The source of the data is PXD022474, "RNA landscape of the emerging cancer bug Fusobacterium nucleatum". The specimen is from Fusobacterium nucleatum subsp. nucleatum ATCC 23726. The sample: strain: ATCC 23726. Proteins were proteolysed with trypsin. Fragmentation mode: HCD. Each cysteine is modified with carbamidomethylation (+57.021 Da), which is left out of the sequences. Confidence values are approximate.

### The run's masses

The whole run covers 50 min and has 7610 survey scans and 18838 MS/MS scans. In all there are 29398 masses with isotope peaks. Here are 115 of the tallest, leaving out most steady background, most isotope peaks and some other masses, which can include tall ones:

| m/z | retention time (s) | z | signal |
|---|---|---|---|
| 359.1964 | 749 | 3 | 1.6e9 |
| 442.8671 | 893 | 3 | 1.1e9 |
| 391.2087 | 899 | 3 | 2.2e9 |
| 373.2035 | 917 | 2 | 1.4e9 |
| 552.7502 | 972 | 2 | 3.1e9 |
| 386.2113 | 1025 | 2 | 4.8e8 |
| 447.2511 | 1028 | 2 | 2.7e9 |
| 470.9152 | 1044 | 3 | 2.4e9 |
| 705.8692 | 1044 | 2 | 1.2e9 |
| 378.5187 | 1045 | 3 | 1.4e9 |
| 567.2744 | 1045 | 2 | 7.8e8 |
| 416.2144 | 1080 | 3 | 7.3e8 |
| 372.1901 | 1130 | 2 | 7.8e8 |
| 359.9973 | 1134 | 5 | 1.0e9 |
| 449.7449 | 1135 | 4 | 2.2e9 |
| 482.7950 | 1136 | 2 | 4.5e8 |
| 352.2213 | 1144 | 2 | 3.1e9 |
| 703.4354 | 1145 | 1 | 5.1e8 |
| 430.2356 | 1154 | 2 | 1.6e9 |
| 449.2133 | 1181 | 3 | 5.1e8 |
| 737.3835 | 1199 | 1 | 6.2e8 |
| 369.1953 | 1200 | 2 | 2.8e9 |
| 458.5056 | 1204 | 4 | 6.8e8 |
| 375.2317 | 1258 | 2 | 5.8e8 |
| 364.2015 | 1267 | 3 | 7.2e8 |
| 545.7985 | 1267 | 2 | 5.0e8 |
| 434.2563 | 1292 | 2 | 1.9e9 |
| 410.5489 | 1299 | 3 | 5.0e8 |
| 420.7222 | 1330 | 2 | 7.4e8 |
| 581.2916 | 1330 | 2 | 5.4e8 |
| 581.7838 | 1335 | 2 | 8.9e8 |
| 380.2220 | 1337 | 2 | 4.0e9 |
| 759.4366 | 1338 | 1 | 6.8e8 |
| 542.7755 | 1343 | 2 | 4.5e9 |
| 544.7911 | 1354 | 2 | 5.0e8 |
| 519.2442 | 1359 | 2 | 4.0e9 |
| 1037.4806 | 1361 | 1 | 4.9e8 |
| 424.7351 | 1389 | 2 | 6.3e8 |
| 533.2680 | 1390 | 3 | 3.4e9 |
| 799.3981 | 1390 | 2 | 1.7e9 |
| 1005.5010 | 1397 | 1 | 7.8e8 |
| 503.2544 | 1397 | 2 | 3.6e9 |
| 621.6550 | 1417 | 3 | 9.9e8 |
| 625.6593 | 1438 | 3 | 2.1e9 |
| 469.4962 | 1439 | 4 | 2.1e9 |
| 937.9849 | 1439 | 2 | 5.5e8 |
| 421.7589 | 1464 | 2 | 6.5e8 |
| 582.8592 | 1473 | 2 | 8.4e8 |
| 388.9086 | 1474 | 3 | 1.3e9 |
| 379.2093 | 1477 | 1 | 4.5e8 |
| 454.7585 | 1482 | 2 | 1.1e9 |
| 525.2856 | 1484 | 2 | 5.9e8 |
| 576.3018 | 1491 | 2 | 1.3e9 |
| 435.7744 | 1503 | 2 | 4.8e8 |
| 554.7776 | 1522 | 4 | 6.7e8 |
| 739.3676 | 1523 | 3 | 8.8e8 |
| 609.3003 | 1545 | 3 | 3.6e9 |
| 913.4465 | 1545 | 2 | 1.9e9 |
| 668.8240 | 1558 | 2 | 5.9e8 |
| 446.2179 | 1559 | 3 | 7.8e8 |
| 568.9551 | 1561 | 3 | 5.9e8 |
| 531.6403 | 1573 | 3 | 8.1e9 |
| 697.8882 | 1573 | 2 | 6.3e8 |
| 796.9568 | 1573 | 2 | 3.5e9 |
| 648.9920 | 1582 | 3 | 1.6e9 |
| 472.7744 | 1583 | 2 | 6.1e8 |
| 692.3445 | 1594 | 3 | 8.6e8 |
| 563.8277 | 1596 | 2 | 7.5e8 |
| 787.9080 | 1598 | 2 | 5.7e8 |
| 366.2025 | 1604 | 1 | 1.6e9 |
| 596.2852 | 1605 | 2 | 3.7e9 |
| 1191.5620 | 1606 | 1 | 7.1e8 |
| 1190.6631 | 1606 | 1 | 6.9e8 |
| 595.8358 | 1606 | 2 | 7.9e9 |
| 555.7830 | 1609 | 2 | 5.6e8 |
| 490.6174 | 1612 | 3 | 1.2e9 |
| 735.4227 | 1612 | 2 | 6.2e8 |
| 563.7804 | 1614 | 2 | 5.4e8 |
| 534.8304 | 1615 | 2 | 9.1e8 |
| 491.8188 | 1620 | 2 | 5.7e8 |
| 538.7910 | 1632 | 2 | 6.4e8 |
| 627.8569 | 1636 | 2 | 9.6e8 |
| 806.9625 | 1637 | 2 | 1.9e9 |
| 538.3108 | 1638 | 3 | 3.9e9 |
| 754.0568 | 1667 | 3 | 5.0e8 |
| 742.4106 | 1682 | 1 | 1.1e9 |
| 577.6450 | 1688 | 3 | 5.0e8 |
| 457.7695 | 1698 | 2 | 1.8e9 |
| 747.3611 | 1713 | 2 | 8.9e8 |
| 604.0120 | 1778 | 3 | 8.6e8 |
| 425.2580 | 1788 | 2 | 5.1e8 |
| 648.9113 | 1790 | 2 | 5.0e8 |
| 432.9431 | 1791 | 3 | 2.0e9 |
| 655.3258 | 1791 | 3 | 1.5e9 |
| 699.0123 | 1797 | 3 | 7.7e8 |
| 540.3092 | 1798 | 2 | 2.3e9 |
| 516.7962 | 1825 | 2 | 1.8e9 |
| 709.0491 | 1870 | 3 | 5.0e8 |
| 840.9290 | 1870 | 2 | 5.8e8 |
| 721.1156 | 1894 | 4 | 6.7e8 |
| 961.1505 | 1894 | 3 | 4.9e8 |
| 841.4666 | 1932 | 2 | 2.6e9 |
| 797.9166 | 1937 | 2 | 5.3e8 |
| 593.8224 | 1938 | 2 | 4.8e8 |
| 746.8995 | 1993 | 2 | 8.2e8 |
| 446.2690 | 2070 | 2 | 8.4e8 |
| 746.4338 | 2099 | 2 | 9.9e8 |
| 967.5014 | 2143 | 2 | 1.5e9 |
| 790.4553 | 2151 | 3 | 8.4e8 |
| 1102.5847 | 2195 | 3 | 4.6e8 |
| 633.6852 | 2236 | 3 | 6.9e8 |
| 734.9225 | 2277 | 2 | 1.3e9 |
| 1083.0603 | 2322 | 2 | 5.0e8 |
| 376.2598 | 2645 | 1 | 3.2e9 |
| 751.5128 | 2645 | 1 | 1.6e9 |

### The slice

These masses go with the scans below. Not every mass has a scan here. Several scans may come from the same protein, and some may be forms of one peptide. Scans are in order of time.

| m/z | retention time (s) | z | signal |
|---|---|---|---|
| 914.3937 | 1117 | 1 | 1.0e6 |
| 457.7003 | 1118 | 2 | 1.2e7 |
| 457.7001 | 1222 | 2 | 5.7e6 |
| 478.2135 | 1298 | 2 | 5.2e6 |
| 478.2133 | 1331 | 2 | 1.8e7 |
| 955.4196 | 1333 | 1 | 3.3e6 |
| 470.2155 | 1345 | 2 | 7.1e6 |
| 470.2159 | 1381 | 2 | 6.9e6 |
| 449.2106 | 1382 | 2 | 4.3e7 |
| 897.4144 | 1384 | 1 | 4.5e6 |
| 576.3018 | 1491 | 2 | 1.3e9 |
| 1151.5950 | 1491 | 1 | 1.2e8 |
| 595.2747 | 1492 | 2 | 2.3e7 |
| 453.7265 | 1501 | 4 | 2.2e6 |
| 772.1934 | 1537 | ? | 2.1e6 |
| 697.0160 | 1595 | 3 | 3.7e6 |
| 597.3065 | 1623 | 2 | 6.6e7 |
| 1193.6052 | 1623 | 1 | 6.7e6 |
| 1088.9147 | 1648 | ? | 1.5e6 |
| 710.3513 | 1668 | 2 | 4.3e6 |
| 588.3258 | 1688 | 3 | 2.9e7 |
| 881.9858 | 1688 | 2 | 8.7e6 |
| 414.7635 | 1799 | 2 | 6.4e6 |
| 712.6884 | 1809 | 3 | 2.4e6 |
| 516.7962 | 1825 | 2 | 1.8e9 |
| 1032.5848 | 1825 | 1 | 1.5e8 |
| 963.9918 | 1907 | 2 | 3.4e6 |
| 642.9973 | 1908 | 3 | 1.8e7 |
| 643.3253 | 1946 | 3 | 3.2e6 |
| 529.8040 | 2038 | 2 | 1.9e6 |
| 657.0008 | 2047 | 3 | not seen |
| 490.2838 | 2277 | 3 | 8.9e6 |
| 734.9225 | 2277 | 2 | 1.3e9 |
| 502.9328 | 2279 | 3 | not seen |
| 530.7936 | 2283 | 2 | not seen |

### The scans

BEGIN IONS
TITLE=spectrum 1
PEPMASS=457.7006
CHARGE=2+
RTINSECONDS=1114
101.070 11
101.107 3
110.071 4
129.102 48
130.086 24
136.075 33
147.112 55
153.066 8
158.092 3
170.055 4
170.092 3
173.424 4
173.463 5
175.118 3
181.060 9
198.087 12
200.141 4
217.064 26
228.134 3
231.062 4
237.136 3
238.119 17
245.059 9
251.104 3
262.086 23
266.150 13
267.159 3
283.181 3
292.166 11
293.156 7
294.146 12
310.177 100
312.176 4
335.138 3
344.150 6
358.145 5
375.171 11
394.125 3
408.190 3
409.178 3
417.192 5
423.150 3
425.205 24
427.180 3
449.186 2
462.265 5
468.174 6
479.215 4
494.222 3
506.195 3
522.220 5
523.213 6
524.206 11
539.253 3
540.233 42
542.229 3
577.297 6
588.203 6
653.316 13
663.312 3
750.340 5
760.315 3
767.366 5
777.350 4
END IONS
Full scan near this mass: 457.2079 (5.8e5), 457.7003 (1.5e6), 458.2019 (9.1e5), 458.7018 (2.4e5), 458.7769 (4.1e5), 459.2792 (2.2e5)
Peptide call: M(ox)NLN(deam)DYK - 0.99
Source protein: Electron transfer flavoprotein FAD-binding domain protein (etfA, D5RDU7)
Peak assignments:
imm. K	101.107
y1-H2O	129.102
y1-NH3	130.086
imm. Y	136.075
y1	147.112
b2-CH4SO	198.087
internal NL-CO	200.141
internal NL	228.134
internal N(deam)D	231.062
b2-NH3	245.059
b2	262.086
y2-H2O	292.166
y2	310.177
b3-NH3	358.145
b3	375.171
internal N(deam)DY	394.125
y3	425.205
p-NH3^2	449.186
y4-H2O	522.220
y4	540.233
b5-NH3	588.203
y5	653.316
y6-NH3	750.340
y6	767.366

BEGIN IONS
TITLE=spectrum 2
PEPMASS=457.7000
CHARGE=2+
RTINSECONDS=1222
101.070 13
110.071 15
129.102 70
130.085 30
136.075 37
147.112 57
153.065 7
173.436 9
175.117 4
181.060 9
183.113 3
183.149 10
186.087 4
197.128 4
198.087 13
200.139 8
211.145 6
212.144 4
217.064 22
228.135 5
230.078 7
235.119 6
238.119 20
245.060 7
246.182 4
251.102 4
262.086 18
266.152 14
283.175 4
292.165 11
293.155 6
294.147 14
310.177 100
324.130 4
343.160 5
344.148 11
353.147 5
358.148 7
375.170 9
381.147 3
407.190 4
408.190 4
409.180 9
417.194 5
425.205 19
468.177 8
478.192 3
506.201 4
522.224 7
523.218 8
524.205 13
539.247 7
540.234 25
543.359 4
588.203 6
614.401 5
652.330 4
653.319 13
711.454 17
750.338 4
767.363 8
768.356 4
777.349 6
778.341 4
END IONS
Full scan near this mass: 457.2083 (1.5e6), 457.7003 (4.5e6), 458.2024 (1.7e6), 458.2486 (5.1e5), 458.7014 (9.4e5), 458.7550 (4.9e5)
The same precursor as scan 1, but 2 min later. The peaks in common include that scan's b2, b3, y1, y2, y3, y4, y5 and y6.
Peptide call: M(ox)NLN(deam)DYK - 0.99
Source protein: Electron transfer flavoprotein FAD-binding domain protein (etfA, D5RDU7)
Peak assignments:
y1-H2O	129.102
y1-NH3	130.085
imm. Y	136.075
y1	147.112
b2-CH4SO	198.087
internal NL-CO	200.139
internal NL	228.135
b2-NH3	245.060
b2	262.086
y2-H2O	292.165
y2-NH3	293.155
y2	310.177
internal NLN(deam)	343.160
internal LN(deam)D	344.148
b3-NH3	358.148
b3	375.170
y3-H2O	407.190
y3	425.205
y4-H2O	522.224
y4	540.234
b5-NH3	588.203
y5	653.319
y6-NH3	750.338
y6	767.363

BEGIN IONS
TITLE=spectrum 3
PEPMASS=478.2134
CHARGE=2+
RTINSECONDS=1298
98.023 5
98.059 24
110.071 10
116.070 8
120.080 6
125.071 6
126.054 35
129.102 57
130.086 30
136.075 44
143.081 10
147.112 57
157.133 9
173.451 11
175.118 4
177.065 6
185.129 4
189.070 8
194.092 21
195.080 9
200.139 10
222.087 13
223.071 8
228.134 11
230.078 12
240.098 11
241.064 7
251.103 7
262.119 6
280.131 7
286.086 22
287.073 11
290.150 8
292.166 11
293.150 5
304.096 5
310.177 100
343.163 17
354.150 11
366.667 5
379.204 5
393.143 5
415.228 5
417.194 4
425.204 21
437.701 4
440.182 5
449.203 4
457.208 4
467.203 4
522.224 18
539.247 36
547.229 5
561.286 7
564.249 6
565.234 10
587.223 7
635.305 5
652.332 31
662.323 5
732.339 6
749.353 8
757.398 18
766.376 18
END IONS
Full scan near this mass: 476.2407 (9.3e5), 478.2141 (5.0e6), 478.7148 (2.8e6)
Compared with scan 1, the neutral mass is about 41.03 Da heavier. The peaks in common include scan 1's y1, y2 and y3.
Peptide call: (ac)-M(ox)NLNDYK - 0.99
Source protein: Electron transfer flavoprotein FAD-binding domain protein (etfA, D5RDU7)
Peak assignments:
y1-H2O	129.102
y1-NH3	130.086
imm. Y	136.075
y1	147.112
internal NL-CO	200.139
internal NL	228.134
internal ND	230.078
b2-CH4SO	240.098
b2-H2O	286.086
b2-NH3	287.073
y2-H2O	292.166
y2-NH3	293.150
b2	304.096
y2	310.177
internal LND	343.163
internal NDY	393.143
y3	425.204
internal NLND	457.208
y4-NH3	522.224
y4	539.247
y5-NH3	635.305
y5	652.332
y6-NH3	749.353
y6	766.376

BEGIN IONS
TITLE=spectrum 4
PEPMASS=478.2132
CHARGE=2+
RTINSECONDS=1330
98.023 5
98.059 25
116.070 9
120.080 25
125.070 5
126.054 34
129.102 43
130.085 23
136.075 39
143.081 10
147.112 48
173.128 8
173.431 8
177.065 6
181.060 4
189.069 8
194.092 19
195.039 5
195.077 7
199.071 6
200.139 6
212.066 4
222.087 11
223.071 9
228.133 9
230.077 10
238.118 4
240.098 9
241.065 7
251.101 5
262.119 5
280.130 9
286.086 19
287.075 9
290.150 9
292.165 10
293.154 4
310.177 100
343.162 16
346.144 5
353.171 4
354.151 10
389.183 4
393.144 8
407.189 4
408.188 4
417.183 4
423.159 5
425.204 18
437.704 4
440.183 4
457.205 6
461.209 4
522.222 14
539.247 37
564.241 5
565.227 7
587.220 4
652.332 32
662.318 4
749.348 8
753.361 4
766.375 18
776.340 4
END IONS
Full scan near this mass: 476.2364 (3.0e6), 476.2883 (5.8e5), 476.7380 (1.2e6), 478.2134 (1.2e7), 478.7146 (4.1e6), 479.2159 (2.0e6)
Same precursor as scan 3. Recurring here: that scan's y1, y2, y3, y4, y5 and y6.
Peptide call: (ac)-M(ox)NLNDYK - 0.99
Source protein: Electron transfer flavoprotein FAD-binding domain protein (etfA, D5RDU7)
Peak assignments:
y1-H2O	129.102
y1-NH3	130.085
imm. Y	136.075
y1	147.112
internal NL-CO	200.139
internal NL	228.133
internal ND	230.077
b2-CH4SO	240.098
b2-H2O	286.086
y2-H2O	292.165
y2	310.177
internal LND	343.162
a3	389.183
internal NDY	393.144
y3-H2O	407.189
b3	417.183
y3	425.204
internal NLND	457.205
y4-NH3	522.222
y4	539.247
y5	652.332
y6-NH3	749.348
y6	766.375

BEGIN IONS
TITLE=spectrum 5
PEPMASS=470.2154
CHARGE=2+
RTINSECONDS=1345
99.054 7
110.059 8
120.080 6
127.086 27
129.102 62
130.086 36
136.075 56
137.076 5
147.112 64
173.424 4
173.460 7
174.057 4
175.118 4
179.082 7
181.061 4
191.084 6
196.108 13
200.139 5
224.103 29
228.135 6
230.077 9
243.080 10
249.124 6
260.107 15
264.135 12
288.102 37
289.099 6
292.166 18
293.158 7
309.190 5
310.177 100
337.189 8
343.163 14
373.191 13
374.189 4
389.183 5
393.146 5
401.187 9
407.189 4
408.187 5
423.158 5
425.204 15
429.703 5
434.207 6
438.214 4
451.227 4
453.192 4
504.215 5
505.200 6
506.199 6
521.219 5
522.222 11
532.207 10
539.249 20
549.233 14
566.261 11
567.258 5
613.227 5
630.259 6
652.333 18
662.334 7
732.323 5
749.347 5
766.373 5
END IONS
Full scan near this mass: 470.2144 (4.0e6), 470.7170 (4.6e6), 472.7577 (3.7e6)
Against scan 4, the neutral mass is about 16.00 Da lighter. Shared peaks include that scan's y1, y2, y3, y4, y5 and y6. Moved by the same mass: that scan's b3 to 401.187.
Peptide call: (ac)-MNLNDYK - 0.99
Source protein: Electron transfer flavoprotein FAD-binding domain protein (etfA, D5RDU7)
Peak assignments:
y1-H2O	129.102
y1-NH3	130.086
imm. Y	136.075
y1	147.112
b1	174.057
internal NL-CO	200.139
internal NL	228.135
internal ND	230.077
a2	260.107
b2	288.102
y2-H2O	292.166
y2	310.177
internal LND	343.163
a3	373.191
b3	401.187
y3-H2O	407.189
y3	425.204
y4-NH3	522.222
y4	539.249
b5-NH3	613.227
b5	630.259
y5	652.333
y6-NH3	749.347
y6	766.373

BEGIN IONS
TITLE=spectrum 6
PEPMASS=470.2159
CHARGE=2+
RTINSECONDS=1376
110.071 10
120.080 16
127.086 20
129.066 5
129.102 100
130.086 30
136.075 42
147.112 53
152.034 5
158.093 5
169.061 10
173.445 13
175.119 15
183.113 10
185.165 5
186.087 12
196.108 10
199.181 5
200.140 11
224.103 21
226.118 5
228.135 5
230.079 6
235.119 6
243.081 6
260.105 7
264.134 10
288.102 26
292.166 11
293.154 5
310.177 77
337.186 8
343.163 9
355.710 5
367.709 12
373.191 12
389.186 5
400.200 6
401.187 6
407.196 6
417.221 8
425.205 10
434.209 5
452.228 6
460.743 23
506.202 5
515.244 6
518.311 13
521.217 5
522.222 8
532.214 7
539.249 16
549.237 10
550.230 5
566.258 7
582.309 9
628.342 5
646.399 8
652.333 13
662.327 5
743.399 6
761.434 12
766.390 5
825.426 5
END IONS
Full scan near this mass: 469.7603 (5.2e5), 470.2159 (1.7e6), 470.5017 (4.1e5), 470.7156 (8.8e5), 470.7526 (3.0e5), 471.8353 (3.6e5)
Same precursor as scan 5. The peaks in common include that scan's b2, b3, y1, y2, y3, y4 and y5.
Peptide call: (ac)-MNLNDYK - 0.99
Source protein: Electron transfer flavoprotein FAD-binding domain protein (etfA, D5RDU7)
Peak assignments:
y1-H2O	129.102
y1-NH3	130.086
imm. Y	136.075
y1	147.112
a2	260.105
b2	288.102
y2-H2O	292.166
y2-NH3	293.154
y2	310.177
internal LND	343.163
a3	373.191
b3	401.187
y3-H2O	407.196
y3	425.205
y4-NH3	522.222
y4	539.249
y5	652.333

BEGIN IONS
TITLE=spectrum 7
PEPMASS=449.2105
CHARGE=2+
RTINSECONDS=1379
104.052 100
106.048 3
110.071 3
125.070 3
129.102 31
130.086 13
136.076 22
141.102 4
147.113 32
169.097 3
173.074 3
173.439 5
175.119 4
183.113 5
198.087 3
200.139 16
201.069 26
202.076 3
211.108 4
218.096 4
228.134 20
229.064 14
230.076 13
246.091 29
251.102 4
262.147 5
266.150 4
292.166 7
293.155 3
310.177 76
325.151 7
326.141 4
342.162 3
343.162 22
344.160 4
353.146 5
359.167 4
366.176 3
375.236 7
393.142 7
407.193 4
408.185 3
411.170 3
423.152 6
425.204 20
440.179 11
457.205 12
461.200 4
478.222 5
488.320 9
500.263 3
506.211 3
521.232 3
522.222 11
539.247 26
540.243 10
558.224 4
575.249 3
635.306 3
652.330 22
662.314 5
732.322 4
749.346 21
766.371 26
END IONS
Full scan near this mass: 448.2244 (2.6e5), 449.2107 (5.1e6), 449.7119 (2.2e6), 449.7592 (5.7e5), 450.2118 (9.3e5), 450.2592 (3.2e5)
Compared with scan 5, this peptide measures about 42.01 Da lighter. The peaks in common include that scan's y1, y2, y3, y4, y5 and y6. Shifted by that mass: scan 5's b2 to 246.091.
Peptide call: MNLNDYK - 0.99
Source protein: Electron transfer flavoprotein FAD-binding domain protein (etfA, D5RDU7)
Peak assignments:
imm. M	104.052
y1-H2O	129.102
y1-NH3	130.086
imm. Y	136.076
y1	147.113
internal NL-CO	200.139
a2	218.096
internal NL	228.134
b2-NH3	229.064
internal ND	230.076
b2	246.091
y2-H2O	292.166
y2	310.177
internal LND	343.162
internal NDY	393.142
y3-H2O	407.193
y3	425.204
internal NLND	457.205
y4-H2O	521.232
y4-NH3	522.222
y4	539.247
y5-NH3	635.306
y5	652.330
y6-NH3	749.346
y6	766.371

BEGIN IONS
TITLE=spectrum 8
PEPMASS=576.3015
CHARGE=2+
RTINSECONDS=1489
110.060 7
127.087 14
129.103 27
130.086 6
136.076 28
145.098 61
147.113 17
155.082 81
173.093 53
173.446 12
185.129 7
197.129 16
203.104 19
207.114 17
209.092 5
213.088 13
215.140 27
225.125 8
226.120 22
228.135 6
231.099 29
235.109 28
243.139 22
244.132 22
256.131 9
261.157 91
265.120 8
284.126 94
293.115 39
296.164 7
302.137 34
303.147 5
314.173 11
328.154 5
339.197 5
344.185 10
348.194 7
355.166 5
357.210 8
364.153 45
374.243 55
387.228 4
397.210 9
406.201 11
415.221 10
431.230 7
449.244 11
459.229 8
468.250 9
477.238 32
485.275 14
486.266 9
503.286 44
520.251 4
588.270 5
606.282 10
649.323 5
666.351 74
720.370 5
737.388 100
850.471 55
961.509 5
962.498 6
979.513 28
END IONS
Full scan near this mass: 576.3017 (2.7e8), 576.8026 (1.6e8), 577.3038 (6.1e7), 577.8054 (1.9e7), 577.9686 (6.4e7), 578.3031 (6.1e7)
Peptide call: ATELAYEINK - 0.99
Source protein: Electron transfer flavoprotein FAD-binding domain protein (etfA, D5RDU7)
Peak assignments:
y1-H2O	129.103
y1-NH3	130.086
imm. Y	136.076
a2	145.098
y1	147.113
b2-H2O	155.082
b2	173.093
internal LA	185.129
internal TE-CO	203.104
internal AY-CO	207.114
internal TE-H2O	213.088
internal IN	228.135
internal TE	231.099
internal AY	235.109
y2-NH3	244.132
y2	261.157
internal YE-CO	265.120
b3-H2O	284.126
internal YE	293.115
internal ELA-H2O	296.164
b3	302.137
internal ELA	314.173
internal TEL	344.185
internal LAY	348.194
internal AYE	364.153
y3	374.243
a4	387.228
b4-H2O	397.210
internal YEI	406.201
b4	415.221
b5-H2O	468.250
internal ELAY	477.238
y4-H2O	485.275
y4	503.286
b6	649.323
y5	666.351
y6	737.388
y7	850.471
y8-H2O	961.509
y8	979.513

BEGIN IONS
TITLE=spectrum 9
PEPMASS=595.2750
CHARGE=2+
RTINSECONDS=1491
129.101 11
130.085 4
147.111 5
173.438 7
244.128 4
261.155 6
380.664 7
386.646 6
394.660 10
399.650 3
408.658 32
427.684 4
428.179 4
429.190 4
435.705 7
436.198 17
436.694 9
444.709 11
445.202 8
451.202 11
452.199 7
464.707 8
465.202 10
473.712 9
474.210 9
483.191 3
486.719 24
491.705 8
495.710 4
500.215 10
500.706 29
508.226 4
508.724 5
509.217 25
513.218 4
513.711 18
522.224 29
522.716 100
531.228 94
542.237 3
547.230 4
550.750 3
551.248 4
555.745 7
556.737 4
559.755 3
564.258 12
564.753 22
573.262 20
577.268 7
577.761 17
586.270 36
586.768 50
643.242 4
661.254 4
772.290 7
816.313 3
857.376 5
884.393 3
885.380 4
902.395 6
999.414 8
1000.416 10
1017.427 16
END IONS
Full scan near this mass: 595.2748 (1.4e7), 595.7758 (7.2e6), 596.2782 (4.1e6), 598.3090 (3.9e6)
Peptide call: ATELAYEINK with a calcium ion in place of two protons (+37.947 Da) (unlocalised) - 0.35
Source protein: Electron transfer flavoprotein FAD-binding domain protein (etfA, D5RDU7), if the peptide is right
Peak assignments:
y1-H2O	129.101
y1-NH3	130.085
y1	147.111
y2-NH3	244.128
y2	261.155
y7-H2O^2	435.705
y7-NH3^2	436.198
y7^2	444.709
y9-H2O^2	550.750
y9-H2O^2 M+1	551.248
y9^2	559.755
p-H2O^2	586.270
p-H2O^2 M+1	586.768
b7	816.313

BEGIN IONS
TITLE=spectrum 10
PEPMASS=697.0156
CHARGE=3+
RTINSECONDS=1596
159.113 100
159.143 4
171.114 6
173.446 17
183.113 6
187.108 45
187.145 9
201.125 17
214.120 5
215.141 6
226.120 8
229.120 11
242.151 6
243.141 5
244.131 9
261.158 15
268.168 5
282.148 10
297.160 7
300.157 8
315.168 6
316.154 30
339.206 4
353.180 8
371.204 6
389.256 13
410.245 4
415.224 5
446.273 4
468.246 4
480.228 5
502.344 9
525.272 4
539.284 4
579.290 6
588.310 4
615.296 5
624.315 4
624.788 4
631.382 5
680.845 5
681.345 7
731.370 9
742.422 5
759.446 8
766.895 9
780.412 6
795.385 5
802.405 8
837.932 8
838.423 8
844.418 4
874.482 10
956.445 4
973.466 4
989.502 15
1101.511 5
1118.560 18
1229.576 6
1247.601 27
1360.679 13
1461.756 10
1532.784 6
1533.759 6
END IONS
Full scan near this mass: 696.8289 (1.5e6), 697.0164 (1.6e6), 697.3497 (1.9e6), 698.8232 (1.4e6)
Peptide call: SVDIAAATLEEDDQELKNK - 0.99
Source protein: a variant or close relative of Electron transfer flavoprotein FAD-binding domain protein (etfA, D5RDU7)
Peak assignments:
a2	159.113
b2	187.108
internal TL-CO	187.145
internal DI-CO	201.125
internal AAA	214.120
internal TL	215.141
internal DI	229.120
y2-NH3	244.131
y2	261.158
internal DIA	300.157
internal AAAT	315.168
y3	389.256
b4	415.224
b5-H2O	468.246
y4	502.344
b6-H2O	539.284
y10-H2O^2	615.296
y5	631.382
y11^2	680.845
y11^2 M+1	681.345
y12^2	731.370
y6-NH3	742.422
y6	759.446
y13^2	766.895
y14^2	802.405
y15^2	837.932
y7	874.482
y8	989.502
y9-NH3	1101.511
y9	1118.560
y10-H2O	1229.576
y10	1247.601
y11	1360.679
y13	1532.784

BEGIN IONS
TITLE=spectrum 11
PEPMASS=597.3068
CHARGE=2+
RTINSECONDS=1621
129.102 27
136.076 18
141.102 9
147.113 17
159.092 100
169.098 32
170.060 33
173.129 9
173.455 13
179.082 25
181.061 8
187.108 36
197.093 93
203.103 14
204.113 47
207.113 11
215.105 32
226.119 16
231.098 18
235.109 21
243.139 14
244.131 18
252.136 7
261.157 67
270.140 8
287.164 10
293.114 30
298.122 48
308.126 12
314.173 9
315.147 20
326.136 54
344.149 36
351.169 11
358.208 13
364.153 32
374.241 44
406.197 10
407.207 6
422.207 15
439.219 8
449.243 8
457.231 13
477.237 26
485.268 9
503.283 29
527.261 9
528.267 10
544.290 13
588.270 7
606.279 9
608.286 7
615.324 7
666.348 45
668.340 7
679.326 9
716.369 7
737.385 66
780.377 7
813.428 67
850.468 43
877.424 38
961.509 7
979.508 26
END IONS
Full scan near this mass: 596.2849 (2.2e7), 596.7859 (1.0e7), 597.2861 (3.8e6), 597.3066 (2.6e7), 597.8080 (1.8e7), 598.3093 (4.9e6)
Relative to scan 8, the neutral mass is about 42.01 Da heavier. Recurring here: scan 8's y1, y2, y3, y4, y5, y6, y7 and y8. Moved by the same mass: scan 8's b2 to 215.105, b3 to 344.149, b4 to 457.231.
Peptide call: (ac)-ATELAYEINK - 0.85
Source protein: Electron transfer flavoprotein FAD-binding domain protein (etfA, D5RDU7)
Peak assignments:
y1-H2O	129.102
imm. Y	136.076
y1	147.113
a2	187.108
b2-H2O	197.093
internal TE-CO	203.103
internal AY-CO	207.113
b2	215.105
internal TE	231.098
internal AY	235.109
y2-NH3	244.131
y2	261.157
internal YE	293.114
internal ELA	314.173
b3-H2O	326.136
b3	344.149
internal AYE	364.153
y3	374.241
internal YEI	406.197
b4-H2O	439.219
b4	457.231
internal ELAY	477.237
y4-H2O	485.268
y4	503.283
b5	528.267
y5	666.348
y6	737.385
y7	850.468
y8-H2O	961.509
y8	979.508

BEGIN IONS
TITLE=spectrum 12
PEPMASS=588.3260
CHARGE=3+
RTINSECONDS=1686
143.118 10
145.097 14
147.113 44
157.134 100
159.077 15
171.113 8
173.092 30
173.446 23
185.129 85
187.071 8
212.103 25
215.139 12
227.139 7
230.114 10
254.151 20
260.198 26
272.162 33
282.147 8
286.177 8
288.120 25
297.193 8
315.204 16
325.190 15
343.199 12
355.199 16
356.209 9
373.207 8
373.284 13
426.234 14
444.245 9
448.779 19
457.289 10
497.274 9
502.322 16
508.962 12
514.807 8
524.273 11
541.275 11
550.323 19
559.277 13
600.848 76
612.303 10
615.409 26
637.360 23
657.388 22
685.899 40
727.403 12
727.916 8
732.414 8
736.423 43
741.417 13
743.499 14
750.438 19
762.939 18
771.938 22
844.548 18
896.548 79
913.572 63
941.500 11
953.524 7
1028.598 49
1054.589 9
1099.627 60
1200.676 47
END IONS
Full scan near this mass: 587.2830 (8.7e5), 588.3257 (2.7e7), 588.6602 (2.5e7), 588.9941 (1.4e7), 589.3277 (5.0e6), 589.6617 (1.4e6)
Peptide call: ISTGLTADCTKLELLK - 0.90
Source protein: a variant or close relative of Electron transfer flavoprotein FAD-binding domain protein (etfA, D5RDU7)
Peak assignments:
y1	147.113
y2	260.198
y3	373.284
y4	502.322
y5	615.409
y6	743.499
y7	844.548

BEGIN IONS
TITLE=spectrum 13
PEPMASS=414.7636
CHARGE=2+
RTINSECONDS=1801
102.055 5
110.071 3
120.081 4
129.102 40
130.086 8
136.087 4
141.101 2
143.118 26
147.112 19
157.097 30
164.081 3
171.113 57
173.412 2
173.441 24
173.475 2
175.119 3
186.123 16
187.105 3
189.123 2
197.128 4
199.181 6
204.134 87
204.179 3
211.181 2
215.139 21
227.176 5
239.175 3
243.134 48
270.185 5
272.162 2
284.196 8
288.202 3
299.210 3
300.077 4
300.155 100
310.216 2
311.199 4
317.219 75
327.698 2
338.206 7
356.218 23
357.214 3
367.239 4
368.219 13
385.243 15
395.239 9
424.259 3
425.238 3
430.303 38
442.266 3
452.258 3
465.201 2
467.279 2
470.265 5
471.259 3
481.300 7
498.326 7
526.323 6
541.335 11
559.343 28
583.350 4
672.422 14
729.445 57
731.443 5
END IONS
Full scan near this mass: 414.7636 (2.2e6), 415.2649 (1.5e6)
Peptide call: VGLELLGK - 0.99
Source protein: Electron transfer flavoprotein FAD-binding domain protein (etfA, D5RDU7)
Peak assignments:
imm. E	102.055
a2	129.102
y1-NH3	130.086
internal GL-CO	143.118
y1	147.112
b2	157.097
internal GL	171.113
y2-H2O	186.123
y2-NH3	187.105
internal LL-CO	199.181
y2	204.134
internal LE-CO	215.139
internal LL	227.176
internal LE	243.134
b3	270.185
internal LLG	284.196
y3-H2O	299.210
internal GLE	300.155
y3	317.219
y7-H2O^2	356.218
y4	430.303
y5-H2O	541.335
y5	559.343
y6	672.422
y7	729.445

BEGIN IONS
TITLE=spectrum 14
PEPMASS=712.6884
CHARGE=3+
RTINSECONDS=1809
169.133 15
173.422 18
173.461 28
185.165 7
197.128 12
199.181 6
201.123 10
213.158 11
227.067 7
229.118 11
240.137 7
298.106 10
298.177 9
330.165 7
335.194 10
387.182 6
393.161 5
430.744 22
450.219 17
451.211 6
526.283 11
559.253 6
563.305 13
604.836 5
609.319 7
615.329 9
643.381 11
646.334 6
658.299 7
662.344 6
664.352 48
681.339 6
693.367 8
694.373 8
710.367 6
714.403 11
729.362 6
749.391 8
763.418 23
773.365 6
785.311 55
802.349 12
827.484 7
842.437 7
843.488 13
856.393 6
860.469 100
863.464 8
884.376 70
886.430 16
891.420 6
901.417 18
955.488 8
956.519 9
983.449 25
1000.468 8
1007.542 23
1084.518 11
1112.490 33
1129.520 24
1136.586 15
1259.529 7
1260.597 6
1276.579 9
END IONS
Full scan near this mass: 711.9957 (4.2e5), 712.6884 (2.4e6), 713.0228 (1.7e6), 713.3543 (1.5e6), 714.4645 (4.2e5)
Peptide call: (fo)-SDNRTGEIVEFPVTLDTSK - 0.50; S(fo)DNRTGEIVEFPVTLDTSK - 0.20; SDNRT(fo)GEIVEFPVTLDTSK - 0.10
Source protein: a variant or close relative of Electron transfer flavoprotein FAD-binding domain protein (etfA, D5RDU7), if the peptide is right
Peak assignments (best match):
internal PV-CO	169.133
internal IV-CO	185.165
internal PV	197.128
internal VT	201.123
internal IV	213.158
internal VE	229.118
internal PVT	298.177
internal TLD	330.165
y3	335.194
y8^2	430.744
y4	450.219
b8^2	451.211
y5	563.305
y11-H2O^2	609.319
y6-H2O	646.334
y6	664.352
y7	763.418
y8	860.469
b8-NH3	884.376
b8	901.417
b9-NH3	983.449
b9	1000.468
y9	1007.542
b10-NH3	1112.490
b10	1129.520
y10	1136.586
b11	1276.579

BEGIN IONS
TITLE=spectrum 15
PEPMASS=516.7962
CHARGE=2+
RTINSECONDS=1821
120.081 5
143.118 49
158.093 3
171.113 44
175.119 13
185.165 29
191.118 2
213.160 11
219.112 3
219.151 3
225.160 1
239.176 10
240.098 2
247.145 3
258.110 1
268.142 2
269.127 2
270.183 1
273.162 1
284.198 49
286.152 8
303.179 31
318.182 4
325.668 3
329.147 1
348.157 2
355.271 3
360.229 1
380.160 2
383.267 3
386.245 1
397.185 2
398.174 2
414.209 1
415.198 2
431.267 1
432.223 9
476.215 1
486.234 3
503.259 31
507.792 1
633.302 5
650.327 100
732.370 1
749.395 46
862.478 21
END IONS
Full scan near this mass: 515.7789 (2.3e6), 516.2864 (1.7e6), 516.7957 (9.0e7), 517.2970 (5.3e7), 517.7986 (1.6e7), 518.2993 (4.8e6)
Peptide call: GILVFAEQR - 0.99
Source protein: Electron transfer flavoprotein FAD-binding domain protein (etfA, D5RDU7)
Peak assignments:
imm. F	120.081
a2	143.118
y1-NH3	158.093
b2	171.113
y1	175.119
internal LV-CO	185.165
internal FA-CO	191.118
internal LV	213.160
internal FA	219.112
internal VF-CO	219.151
internal EQ-H2O	240.098
internal VF	247.145
internal EQ	258.110
b3	284.198
y2-NH3	286.152
y2	303.179
internal VFA	318.182
y5^2	325.668
internal AEQ	329.147
internal FAE	348.157
a4	355.271
internal LVF	360.229
b4	383.267
y3-H2O	414.209
y3-NH3	415.198
internal LVFA	431.267
y3	432.223
internal FAEQ	476.215
y4-NH3	486.234
y4	503.259
p-H2O^2	507.792
y5-NH3	633.302
y5	650.327
y6-NH3	732.370
y6	749.395
y7	862.478

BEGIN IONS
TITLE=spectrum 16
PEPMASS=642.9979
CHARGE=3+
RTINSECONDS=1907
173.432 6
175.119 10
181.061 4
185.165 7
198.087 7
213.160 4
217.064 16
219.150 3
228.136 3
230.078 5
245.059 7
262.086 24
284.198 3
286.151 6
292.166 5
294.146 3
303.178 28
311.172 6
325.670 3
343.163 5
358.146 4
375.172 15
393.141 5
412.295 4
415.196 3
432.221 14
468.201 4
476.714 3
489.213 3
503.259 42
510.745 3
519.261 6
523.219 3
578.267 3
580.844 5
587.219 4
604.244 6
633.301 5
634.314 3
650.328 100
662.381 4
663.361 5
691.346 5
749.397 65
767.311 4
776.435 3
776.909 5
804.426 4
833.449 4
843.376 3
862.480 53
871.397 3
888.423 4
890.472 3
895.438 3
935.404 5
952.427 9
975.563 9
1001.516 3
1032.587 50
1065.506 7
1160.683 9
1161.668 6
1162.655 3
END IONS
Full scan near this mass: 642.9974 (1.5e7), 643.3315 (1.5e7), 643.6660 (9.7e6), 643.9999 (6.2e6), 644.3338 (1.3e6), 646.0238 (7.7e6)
Compared with scan 15, this peptide measures about 894.39 Da heavier. The peaks in common include that scan's y1, y2, y3, y4, y5, y5^2, y6 and y7. Shifted by that mass: that scan's b2 to 1065.506 (b9 here).
Peptide call: M(ox)NLNDYKGILVFAEQR - 0.99
Source protein: Electron transfer flavoprotein FAD-binding domain protein (etfA, D5RDU7)
Peak assignments:
y1	175.119
internal LV-CO	185.165
b2-CH4SO	198.087
internal LV	213.160
internal NL	228.136
internal ND	230.078
b2-NH3	245.059
b2	262.086
internal GIL	284.198
y2-NH3	286.151
internal YK	292.166
y2	303.178
b3-CH4SO	311.172
y5^2	325.670
internal LND	343.163
b3-NH3	358.146
b3	375.172
internal NDY	393.141
internal KGIL	412.295
y3-NH3	415.196
y3	432.221
b8-NH3^2	468.201
b8^2	476.714
b4	489.213
y4	503.259
y10^2	580.844
b5-NH3	587.219
b5	604.244
y5-NH3	633.301
y5	650.328
y11^2	662.381
y6	749.397
b6	767.311
y13^2	776.909
y14^2	833.449
y7	862.480
b8-CH4SO	888.423
y15^2	890.472
b8-NH3	935.404
b8	952.427
y8	975.563
y9	1032.587
b9	1065.506
y10	1160.683

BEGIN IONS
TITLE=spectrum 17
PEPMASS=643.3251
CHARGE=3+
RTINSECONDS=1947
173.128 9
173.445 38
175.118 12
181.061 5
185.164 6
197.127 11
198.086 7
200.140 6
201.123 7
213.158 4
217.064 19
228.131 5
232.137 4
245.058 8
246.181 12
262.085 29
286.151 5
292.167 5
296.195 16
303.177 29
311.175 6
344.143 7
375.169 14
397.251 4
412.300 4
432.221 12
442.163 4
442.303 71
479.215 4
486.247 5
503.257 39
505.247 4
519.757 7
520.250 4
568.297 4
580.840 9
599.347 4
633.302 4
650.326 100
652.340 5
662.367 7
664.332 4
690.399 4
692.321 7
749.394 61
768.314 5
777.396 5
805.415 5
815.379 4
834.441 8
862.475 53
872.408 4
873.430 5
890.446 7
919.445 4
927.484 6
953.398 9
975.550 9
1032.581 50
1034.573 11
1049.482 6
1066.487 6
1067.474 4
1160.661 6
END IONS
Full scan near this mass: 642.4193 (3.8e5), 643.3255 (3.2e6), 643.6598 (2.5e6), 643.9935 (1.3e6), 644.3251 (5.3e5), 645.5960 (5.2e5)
Relative to scan 16, the neutral mass is about 0.98 Da heavier. Recurring here: that scan's y5, y6, y7, y8, y9, y10, y10^2 and y11^2. Moved by the same mass, divided by the ion's charge: scan 16's b8 to 953.398, b9 to 1066.487, y13^2 to 777.396.
Peptide call: M(ox)NLN(deam)DYKGILVFAEQR - 0.95
Source protein: Electron transfer flavoprotein FAD-binding domain protein (etfA, D5RDU7)
Peak assignments:
y1	175.118
internal LV-CO	185.164
b2-CH4SO	198.086
internal LV	213.158
b2-NH3	245.058
b2	262.085
y2-NH3	286.151
internal YK	292.167
y2	303.177
internal LN(deam)D	344.143
b3	375.169
y3	432.221
y4	503.257
y10^2	580.840
y5-NH3	633.302
y5	650.326
y11^2	662.367
y6	749.394
y13^2	777.396
y7	862.475
b8	953.398
y8	975.550
y9	1032.581
b9	1066.487
y10	1160.661

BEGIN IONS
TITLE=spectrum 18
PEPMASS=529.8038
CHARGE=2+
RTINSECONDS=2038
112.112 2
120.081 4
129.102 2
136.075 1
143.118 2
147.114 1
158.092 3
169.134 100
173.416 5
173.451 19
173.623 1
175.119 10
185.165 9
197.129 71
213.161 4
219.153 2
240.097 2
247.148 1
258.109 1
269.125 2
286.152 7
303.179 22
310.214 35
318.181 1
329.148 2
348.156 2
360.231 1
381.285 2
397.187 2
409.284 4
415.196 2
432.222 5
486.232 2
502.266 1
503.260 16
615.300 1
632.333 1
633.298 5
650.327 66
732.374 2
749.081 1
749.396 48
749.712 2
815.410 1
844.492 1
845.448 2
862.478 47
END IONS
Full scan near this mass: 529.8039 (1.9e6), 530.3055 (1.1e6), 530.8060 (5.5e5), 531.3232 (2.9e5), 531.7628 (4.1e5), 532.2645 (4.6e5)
Against scan 15, the neutral mass is about 26.02 Da heavier. Recurring here: that scan's y1, y2, y3, y4, y5, y6 and y7. Shifted by that mass: scan 15's b2 to 197.129, b3 to 310.214, b4 to 409.284.
Peptide call: (+26)-GILVFAEQR - 0.90
Source protein: Electron transfer flavoprotein FAD-binding domain protein (etfA, D5RDU7)
Peak assignments:
imm. F	120.081
y1-NH3	158.092
a2	169.134
y1	175.119
internal LV-CO	185.165
b2	197.129
internal LV	213.161
internal EQ-H2O	240.097
internal EQ	258.109
y2-NH3	286.152
y2	303.179
b3	310.214
internal VFA	318.181
internal AEQ	329.148
internal FAE	348.156
internal LVF	360.231
a4	381.285
b4	409.284
y3-NH3	415.196
y3	432.222
y4-NH3	486.232
y4	503.260
y5-NH3	633.298
y5	650.327
y6-NH3	732.374
y6	749.396
y7-NH3	845.448
y7	862.478

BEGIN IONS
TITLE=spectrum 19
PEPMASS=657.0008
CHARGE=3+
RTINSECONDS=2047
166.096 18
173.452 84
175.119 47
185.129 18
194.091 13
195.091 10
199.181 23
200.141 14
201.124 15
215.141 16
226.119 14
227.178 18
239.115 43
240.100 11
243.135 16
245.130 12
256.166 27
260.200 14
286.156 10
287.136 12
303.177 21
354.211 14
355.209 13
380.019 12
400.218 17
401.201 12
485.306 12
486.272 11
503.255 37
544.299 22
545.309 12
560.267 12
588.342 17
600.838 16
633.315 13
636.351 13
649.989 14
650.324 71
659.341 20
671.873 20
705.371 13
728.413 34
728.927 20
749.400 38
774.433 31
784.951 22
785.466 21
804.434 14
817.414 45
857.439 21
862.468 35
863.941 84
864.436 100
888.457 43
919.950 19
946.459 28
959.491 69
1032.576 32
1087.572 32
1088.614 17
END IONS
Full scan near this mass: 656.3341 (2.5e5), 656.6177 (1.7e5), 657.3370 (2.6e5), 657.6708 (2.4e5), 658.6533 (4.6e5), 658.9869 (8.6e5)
Compared with scan 16, this peptide measures about 42.01 Da heavier. The peaks in common include scan 16's y1, y2, y4, y5, y6, y7 and y9.
Peptide call: (ac)-M(ox)NLNDYKGILVFAEQR - 0.90
Source protein: Electron transfer flavoprotein FAD-binding domain protein (etfA, D5RDU7)
Peak assignments:
y1	175.119
y2	303.177
y4	503.255
y5	650.324
y6	749.400
y7	862.468
y9	1032.576

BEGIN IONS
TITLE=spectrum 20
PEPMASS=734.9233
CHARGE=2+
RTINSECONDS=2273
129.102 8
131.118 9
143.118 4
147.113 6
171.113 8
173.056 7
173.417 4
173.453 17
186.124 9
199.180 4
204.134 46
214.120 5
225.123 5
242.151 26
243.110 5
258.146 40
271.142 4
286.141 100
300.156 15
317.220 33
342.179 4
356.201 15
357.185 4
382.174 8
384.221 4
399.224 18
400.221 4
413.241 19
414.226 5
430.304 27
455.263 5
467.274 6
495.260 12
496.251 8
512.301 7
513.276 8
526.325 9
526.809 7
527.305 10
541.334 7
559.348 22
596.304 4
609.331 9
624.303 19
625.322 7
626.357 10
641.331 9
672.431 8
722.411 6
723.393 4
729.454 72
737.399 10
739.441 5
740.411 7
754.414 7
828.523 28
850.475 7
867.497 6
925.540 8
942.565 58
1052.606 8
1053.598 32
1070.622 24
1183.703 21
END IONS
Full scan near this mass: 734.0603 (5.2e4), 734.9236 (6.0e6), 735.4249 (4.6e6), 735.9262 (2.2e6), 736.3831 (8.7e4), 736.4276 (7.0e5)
Against scan 13, this peptide measures about 640.32 Da heavier. The peaks in common include scan 13's y1, y2, y3, y4, y5, y6 and y7.
Peptide call: DGILQNVGLELLGK - 0.99
Source protein: Electron transfer flavoprotein FAD-binding domain protein (etfA, D5RDU7)
Peak assignments:
y1-H2O	129.102
internal GI-CO	143.118
y1	147.113
internal GI	171.113
b2	173.056
y2-H2O	186.124
y2	204.134
internal NV	214.120
internal LQ	242.151
internal QN	243.110
a3	258.146
internal NVG	271.142
b3	286.141
internal GLE	300.156
y3	317.220
internal QNV	342.179
b4	399.224
internal GLEL	413.241
y4	430.304
internal LQNV	455.263
y10-H2O^2	526.809
y10-NH3^2	527.305
y5-H2O	541.334
y5	559.348
b6-NH3	624.303
b6	641.331
y6	672.431
y7	729.454
y8	828.523
y9-NH3	925.540
y9	942.565
y10-H2O	1052.606
y10-NH3	1053.598
y10	1070.622
y11	1183.703

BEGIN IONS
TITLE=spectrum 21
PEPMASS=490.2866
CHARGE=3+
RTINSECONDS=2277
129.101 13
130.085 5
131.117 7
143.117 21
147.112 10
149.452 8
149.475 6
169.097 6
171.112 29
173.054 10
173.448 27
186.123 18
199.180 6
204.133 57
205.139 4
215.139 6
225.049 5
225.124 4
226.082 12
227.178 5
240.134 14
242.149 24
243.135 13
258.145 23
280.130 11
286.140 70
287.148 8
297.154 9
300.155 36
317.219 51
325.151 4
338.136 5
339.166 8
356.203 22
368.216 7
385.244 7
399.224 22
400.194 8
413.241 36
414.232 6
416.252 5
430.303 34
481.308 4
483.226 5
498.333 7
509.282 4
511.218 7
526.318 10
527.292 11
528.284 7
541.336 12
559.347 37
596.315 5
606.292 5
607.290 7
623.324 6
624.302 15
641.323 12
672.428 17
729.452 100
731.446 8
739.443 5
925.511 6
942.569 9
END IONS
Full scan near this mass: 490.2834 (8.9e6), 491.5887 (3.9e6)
The same neutral mass as scan 20, at another charge and at about the same time. Recurring here: that scan's y1, y2, y3, y4, y5, y6, y7 and y9.
Peptide call: DGILQNVGLELLGK - 0.99
Source protein: Electron transfer flavoprotein FAD-binding domain protein (etfA, D5RDU7)
Peak assignments:
y1-H2O	129.101
y1-NH3	130.085
internal GI-CO	143.117
y1	147.112
internal GI	171.112
b2	173.054
y2-H2O	186.123
internal IL-CO	199.180
y2	204.133
y2 M+1	205.139
internal LE-CO	215.139
internal LE-H2O	225.124
internal IL	227.178
internal LQ	242.149
internal LE	243.135
a3	258.145
b3	286.140
internal GLE	300.155
y3	317.219
b4	399.224
internal GLEL	413.241
y4	430.303
b5-H2O	509.282
b5	527.292
y5-H2O	541.336
y5	559.347
b6-H2O	623.324
b6-NH3	624.302
b6	641.323
y6	672.428
y7	729.452
y9	942.569

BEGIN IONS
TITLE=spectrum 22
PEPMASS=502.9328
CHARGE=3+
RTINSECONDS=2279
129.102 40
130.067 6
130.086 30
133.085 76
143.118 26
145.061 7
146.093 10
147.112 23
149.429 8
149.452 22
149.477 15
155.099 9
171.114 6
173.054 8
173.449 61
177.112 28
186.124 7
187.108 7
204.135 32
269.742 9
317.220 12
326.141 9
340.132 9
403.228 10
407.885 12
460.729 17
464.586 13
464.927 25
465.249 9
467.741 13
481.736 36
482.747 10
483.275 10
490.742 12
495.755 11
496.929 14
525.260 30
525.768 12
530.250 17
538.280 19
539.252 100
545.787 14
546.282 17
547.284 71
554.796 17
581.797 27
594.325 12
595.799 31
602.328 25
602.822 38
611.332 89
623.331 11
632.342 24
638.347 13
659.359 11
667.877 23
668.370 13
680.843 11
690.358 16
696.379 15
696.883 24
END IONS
Compared with scan 21, the neutral mass is about 37.94 Da heavier. Recurring here: that scan's b2, y1, y2 and y3.
Peptide call: DGILQNVGLELLGK with a calcium ion in place of two protons (+37.947 Da); the site is not settled - 0.90
Source protein: Electron transfer flavoprotein FAD-binding domain protein (etfA, D5RDU7)
Peak assignments:
y1-H2O	129.102
y1-NH3	130.086
a2	145.061
y1	147.112
b2	173.054
y2-H2O	186.124
y2-NH3	187.108
y2	204.135
y3	317.220
p-H2O^3	496.929
y10-H2O^2	545.787
y10-NH3^2	546.282
y10^2	554.796
y11-H2O^2	602.328
y11-NH3^2	602.822
y11^2	611.332
y12-NH3^2	659.359
y12^2	667.877
y13^2	696.379
y13^2 M+1	696.883

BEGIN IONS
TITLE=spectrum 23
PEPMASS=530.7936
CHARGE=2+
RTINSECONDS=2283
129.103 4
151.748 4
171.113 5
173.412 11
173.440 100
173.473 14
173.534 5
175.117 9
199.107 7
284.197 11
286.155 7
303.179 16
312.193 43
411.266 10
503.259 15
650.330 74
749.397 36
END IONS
Against scan 15, the neutral mass is about 27.99 Da heavier. The peaks in common include scan 15's y1, y2, y4, y5 and y6. Moved by the same mass: that scan's b2 to 199.107, b3 to 312.193, b4 to 411.266.
Peptide call: (fo)-GILVFAEQR - 0.90
Source protein: Electron transfer flavoprotein FAD-binding domain protein (etfA, D5RDU7)
Peak assignments:
a2	171.113
y1	175.117
b2	199.107
a3	284.197
y2-NH3	286.155
y2	303.179
b3	312.193
b4	411.266
y4	503.259
y5	650.330
y6	749.397

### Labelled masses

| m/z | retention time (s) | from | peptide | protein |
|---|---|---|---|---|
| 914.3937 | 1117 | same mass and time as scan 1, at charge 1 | M(ox)NLN(deam)DYK | etfA |
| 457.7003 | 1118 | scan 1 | M(ox)NLN(deam)DYK | etfA |
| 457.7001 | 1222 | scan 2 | M(ox)NLN(deam)DYK | etfA |
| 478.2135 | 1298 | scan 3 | (ac)-M(ox)NLNDYK | etfA |
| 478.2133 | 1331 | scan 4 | (ac)-M(ox)NLNDYK | etfA |
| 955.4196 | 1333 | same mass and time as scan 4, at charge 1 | (ac)-M(ox)NLNDYK | etfA |
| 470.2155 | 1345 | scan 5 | (ac)-MNLNDYK | etfA |
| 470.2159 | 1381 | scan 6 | (ac)-MNLNDYK | etfA |
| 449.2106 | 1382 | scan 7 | MNLNDYK | etfA |
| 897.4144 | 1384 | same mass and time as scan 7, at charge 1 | MNLNDYK | etfA |
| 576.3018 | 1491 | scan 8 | ATELAYEINK | etfA |
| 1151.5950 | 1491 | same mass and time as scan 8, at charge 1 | ATELAYEINK | etfA |
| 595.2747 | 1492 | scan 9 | ATELAYEINK with a calcium ion in place of two protons (+37.947 Da) (unlocalised) (only a guess) | etfA, if the peptide is right |
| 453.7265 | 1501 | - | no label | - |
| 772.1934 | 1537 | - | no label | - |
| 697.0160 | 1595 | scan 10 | SVDIAAATLEEDDQELKNK | a variant or close relative of etfA |
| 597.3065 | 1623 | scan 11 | (ac)-ATELAYEINK | etfA |
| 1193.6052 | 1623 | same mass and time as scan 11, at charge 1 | (ac)-ATELAYEINK | etfA |
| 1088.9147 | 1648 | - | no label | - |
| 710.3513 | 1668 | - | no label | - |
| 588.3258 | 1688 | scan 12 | ISTGLTADCTKLELLK | a variant or close relative of etfA |
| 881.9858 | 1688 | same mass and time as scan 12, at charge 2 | ISTGLTADCTKLELLK | a variant or close relative of etfA |
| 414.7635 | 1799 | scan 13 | VGLELLGK | etfA |
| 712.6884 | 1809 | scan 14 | (fo)-SDNRTGEIVEFPVTLDTSK (only a guess) | a variant or close relative of etfA, if the peptide is right |
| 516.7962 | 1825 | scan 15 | GILVFAEQR | etfA |
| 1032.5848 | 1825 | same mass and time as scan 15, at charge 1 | GILVFAEQR | etfA |
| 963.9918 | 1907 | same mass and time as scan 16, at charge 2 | M(ox)NLNDYKGILVFAEQR | etfA |
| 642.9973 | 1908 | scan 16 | M(ox)NLNDYKGILVFAEQR | etfA |
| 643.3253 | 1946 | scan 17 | M(ox)NLN(deam)DYKGILVFAEQR | etfA |
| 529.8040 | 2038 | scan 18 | (+26)-GILVFAEQR | etfA |
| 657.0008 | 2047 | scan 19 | (ac)-M(ox)NLNDYKGILVFAEQR | etfA |
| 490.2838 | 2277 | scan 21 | DGILQNVGLELLGK | etfA |
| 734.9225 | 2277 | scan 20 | DGILQNVGLELLGK | etfA |
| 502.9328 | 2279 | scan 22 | DGILQNVGLELLGK with a calcium ion in place of two protons (+37.947 Da); the site is not settled | etfA |
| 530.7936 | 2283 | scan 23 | (fo)-GILVFAEQR | etfA |

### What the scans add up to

- Scans 1, 2, 3, 4, 5, 6, 7, 8, 10, 11, 12, 13, 15, 16, 17, 18, 19, 20, 21, 22 and 23: 8 peptides of Electron transfer flavoprotein FAD-binding domain protein (etfA, D5RDU7) or of its close relatives. Scans 9 and 14 may belong here too.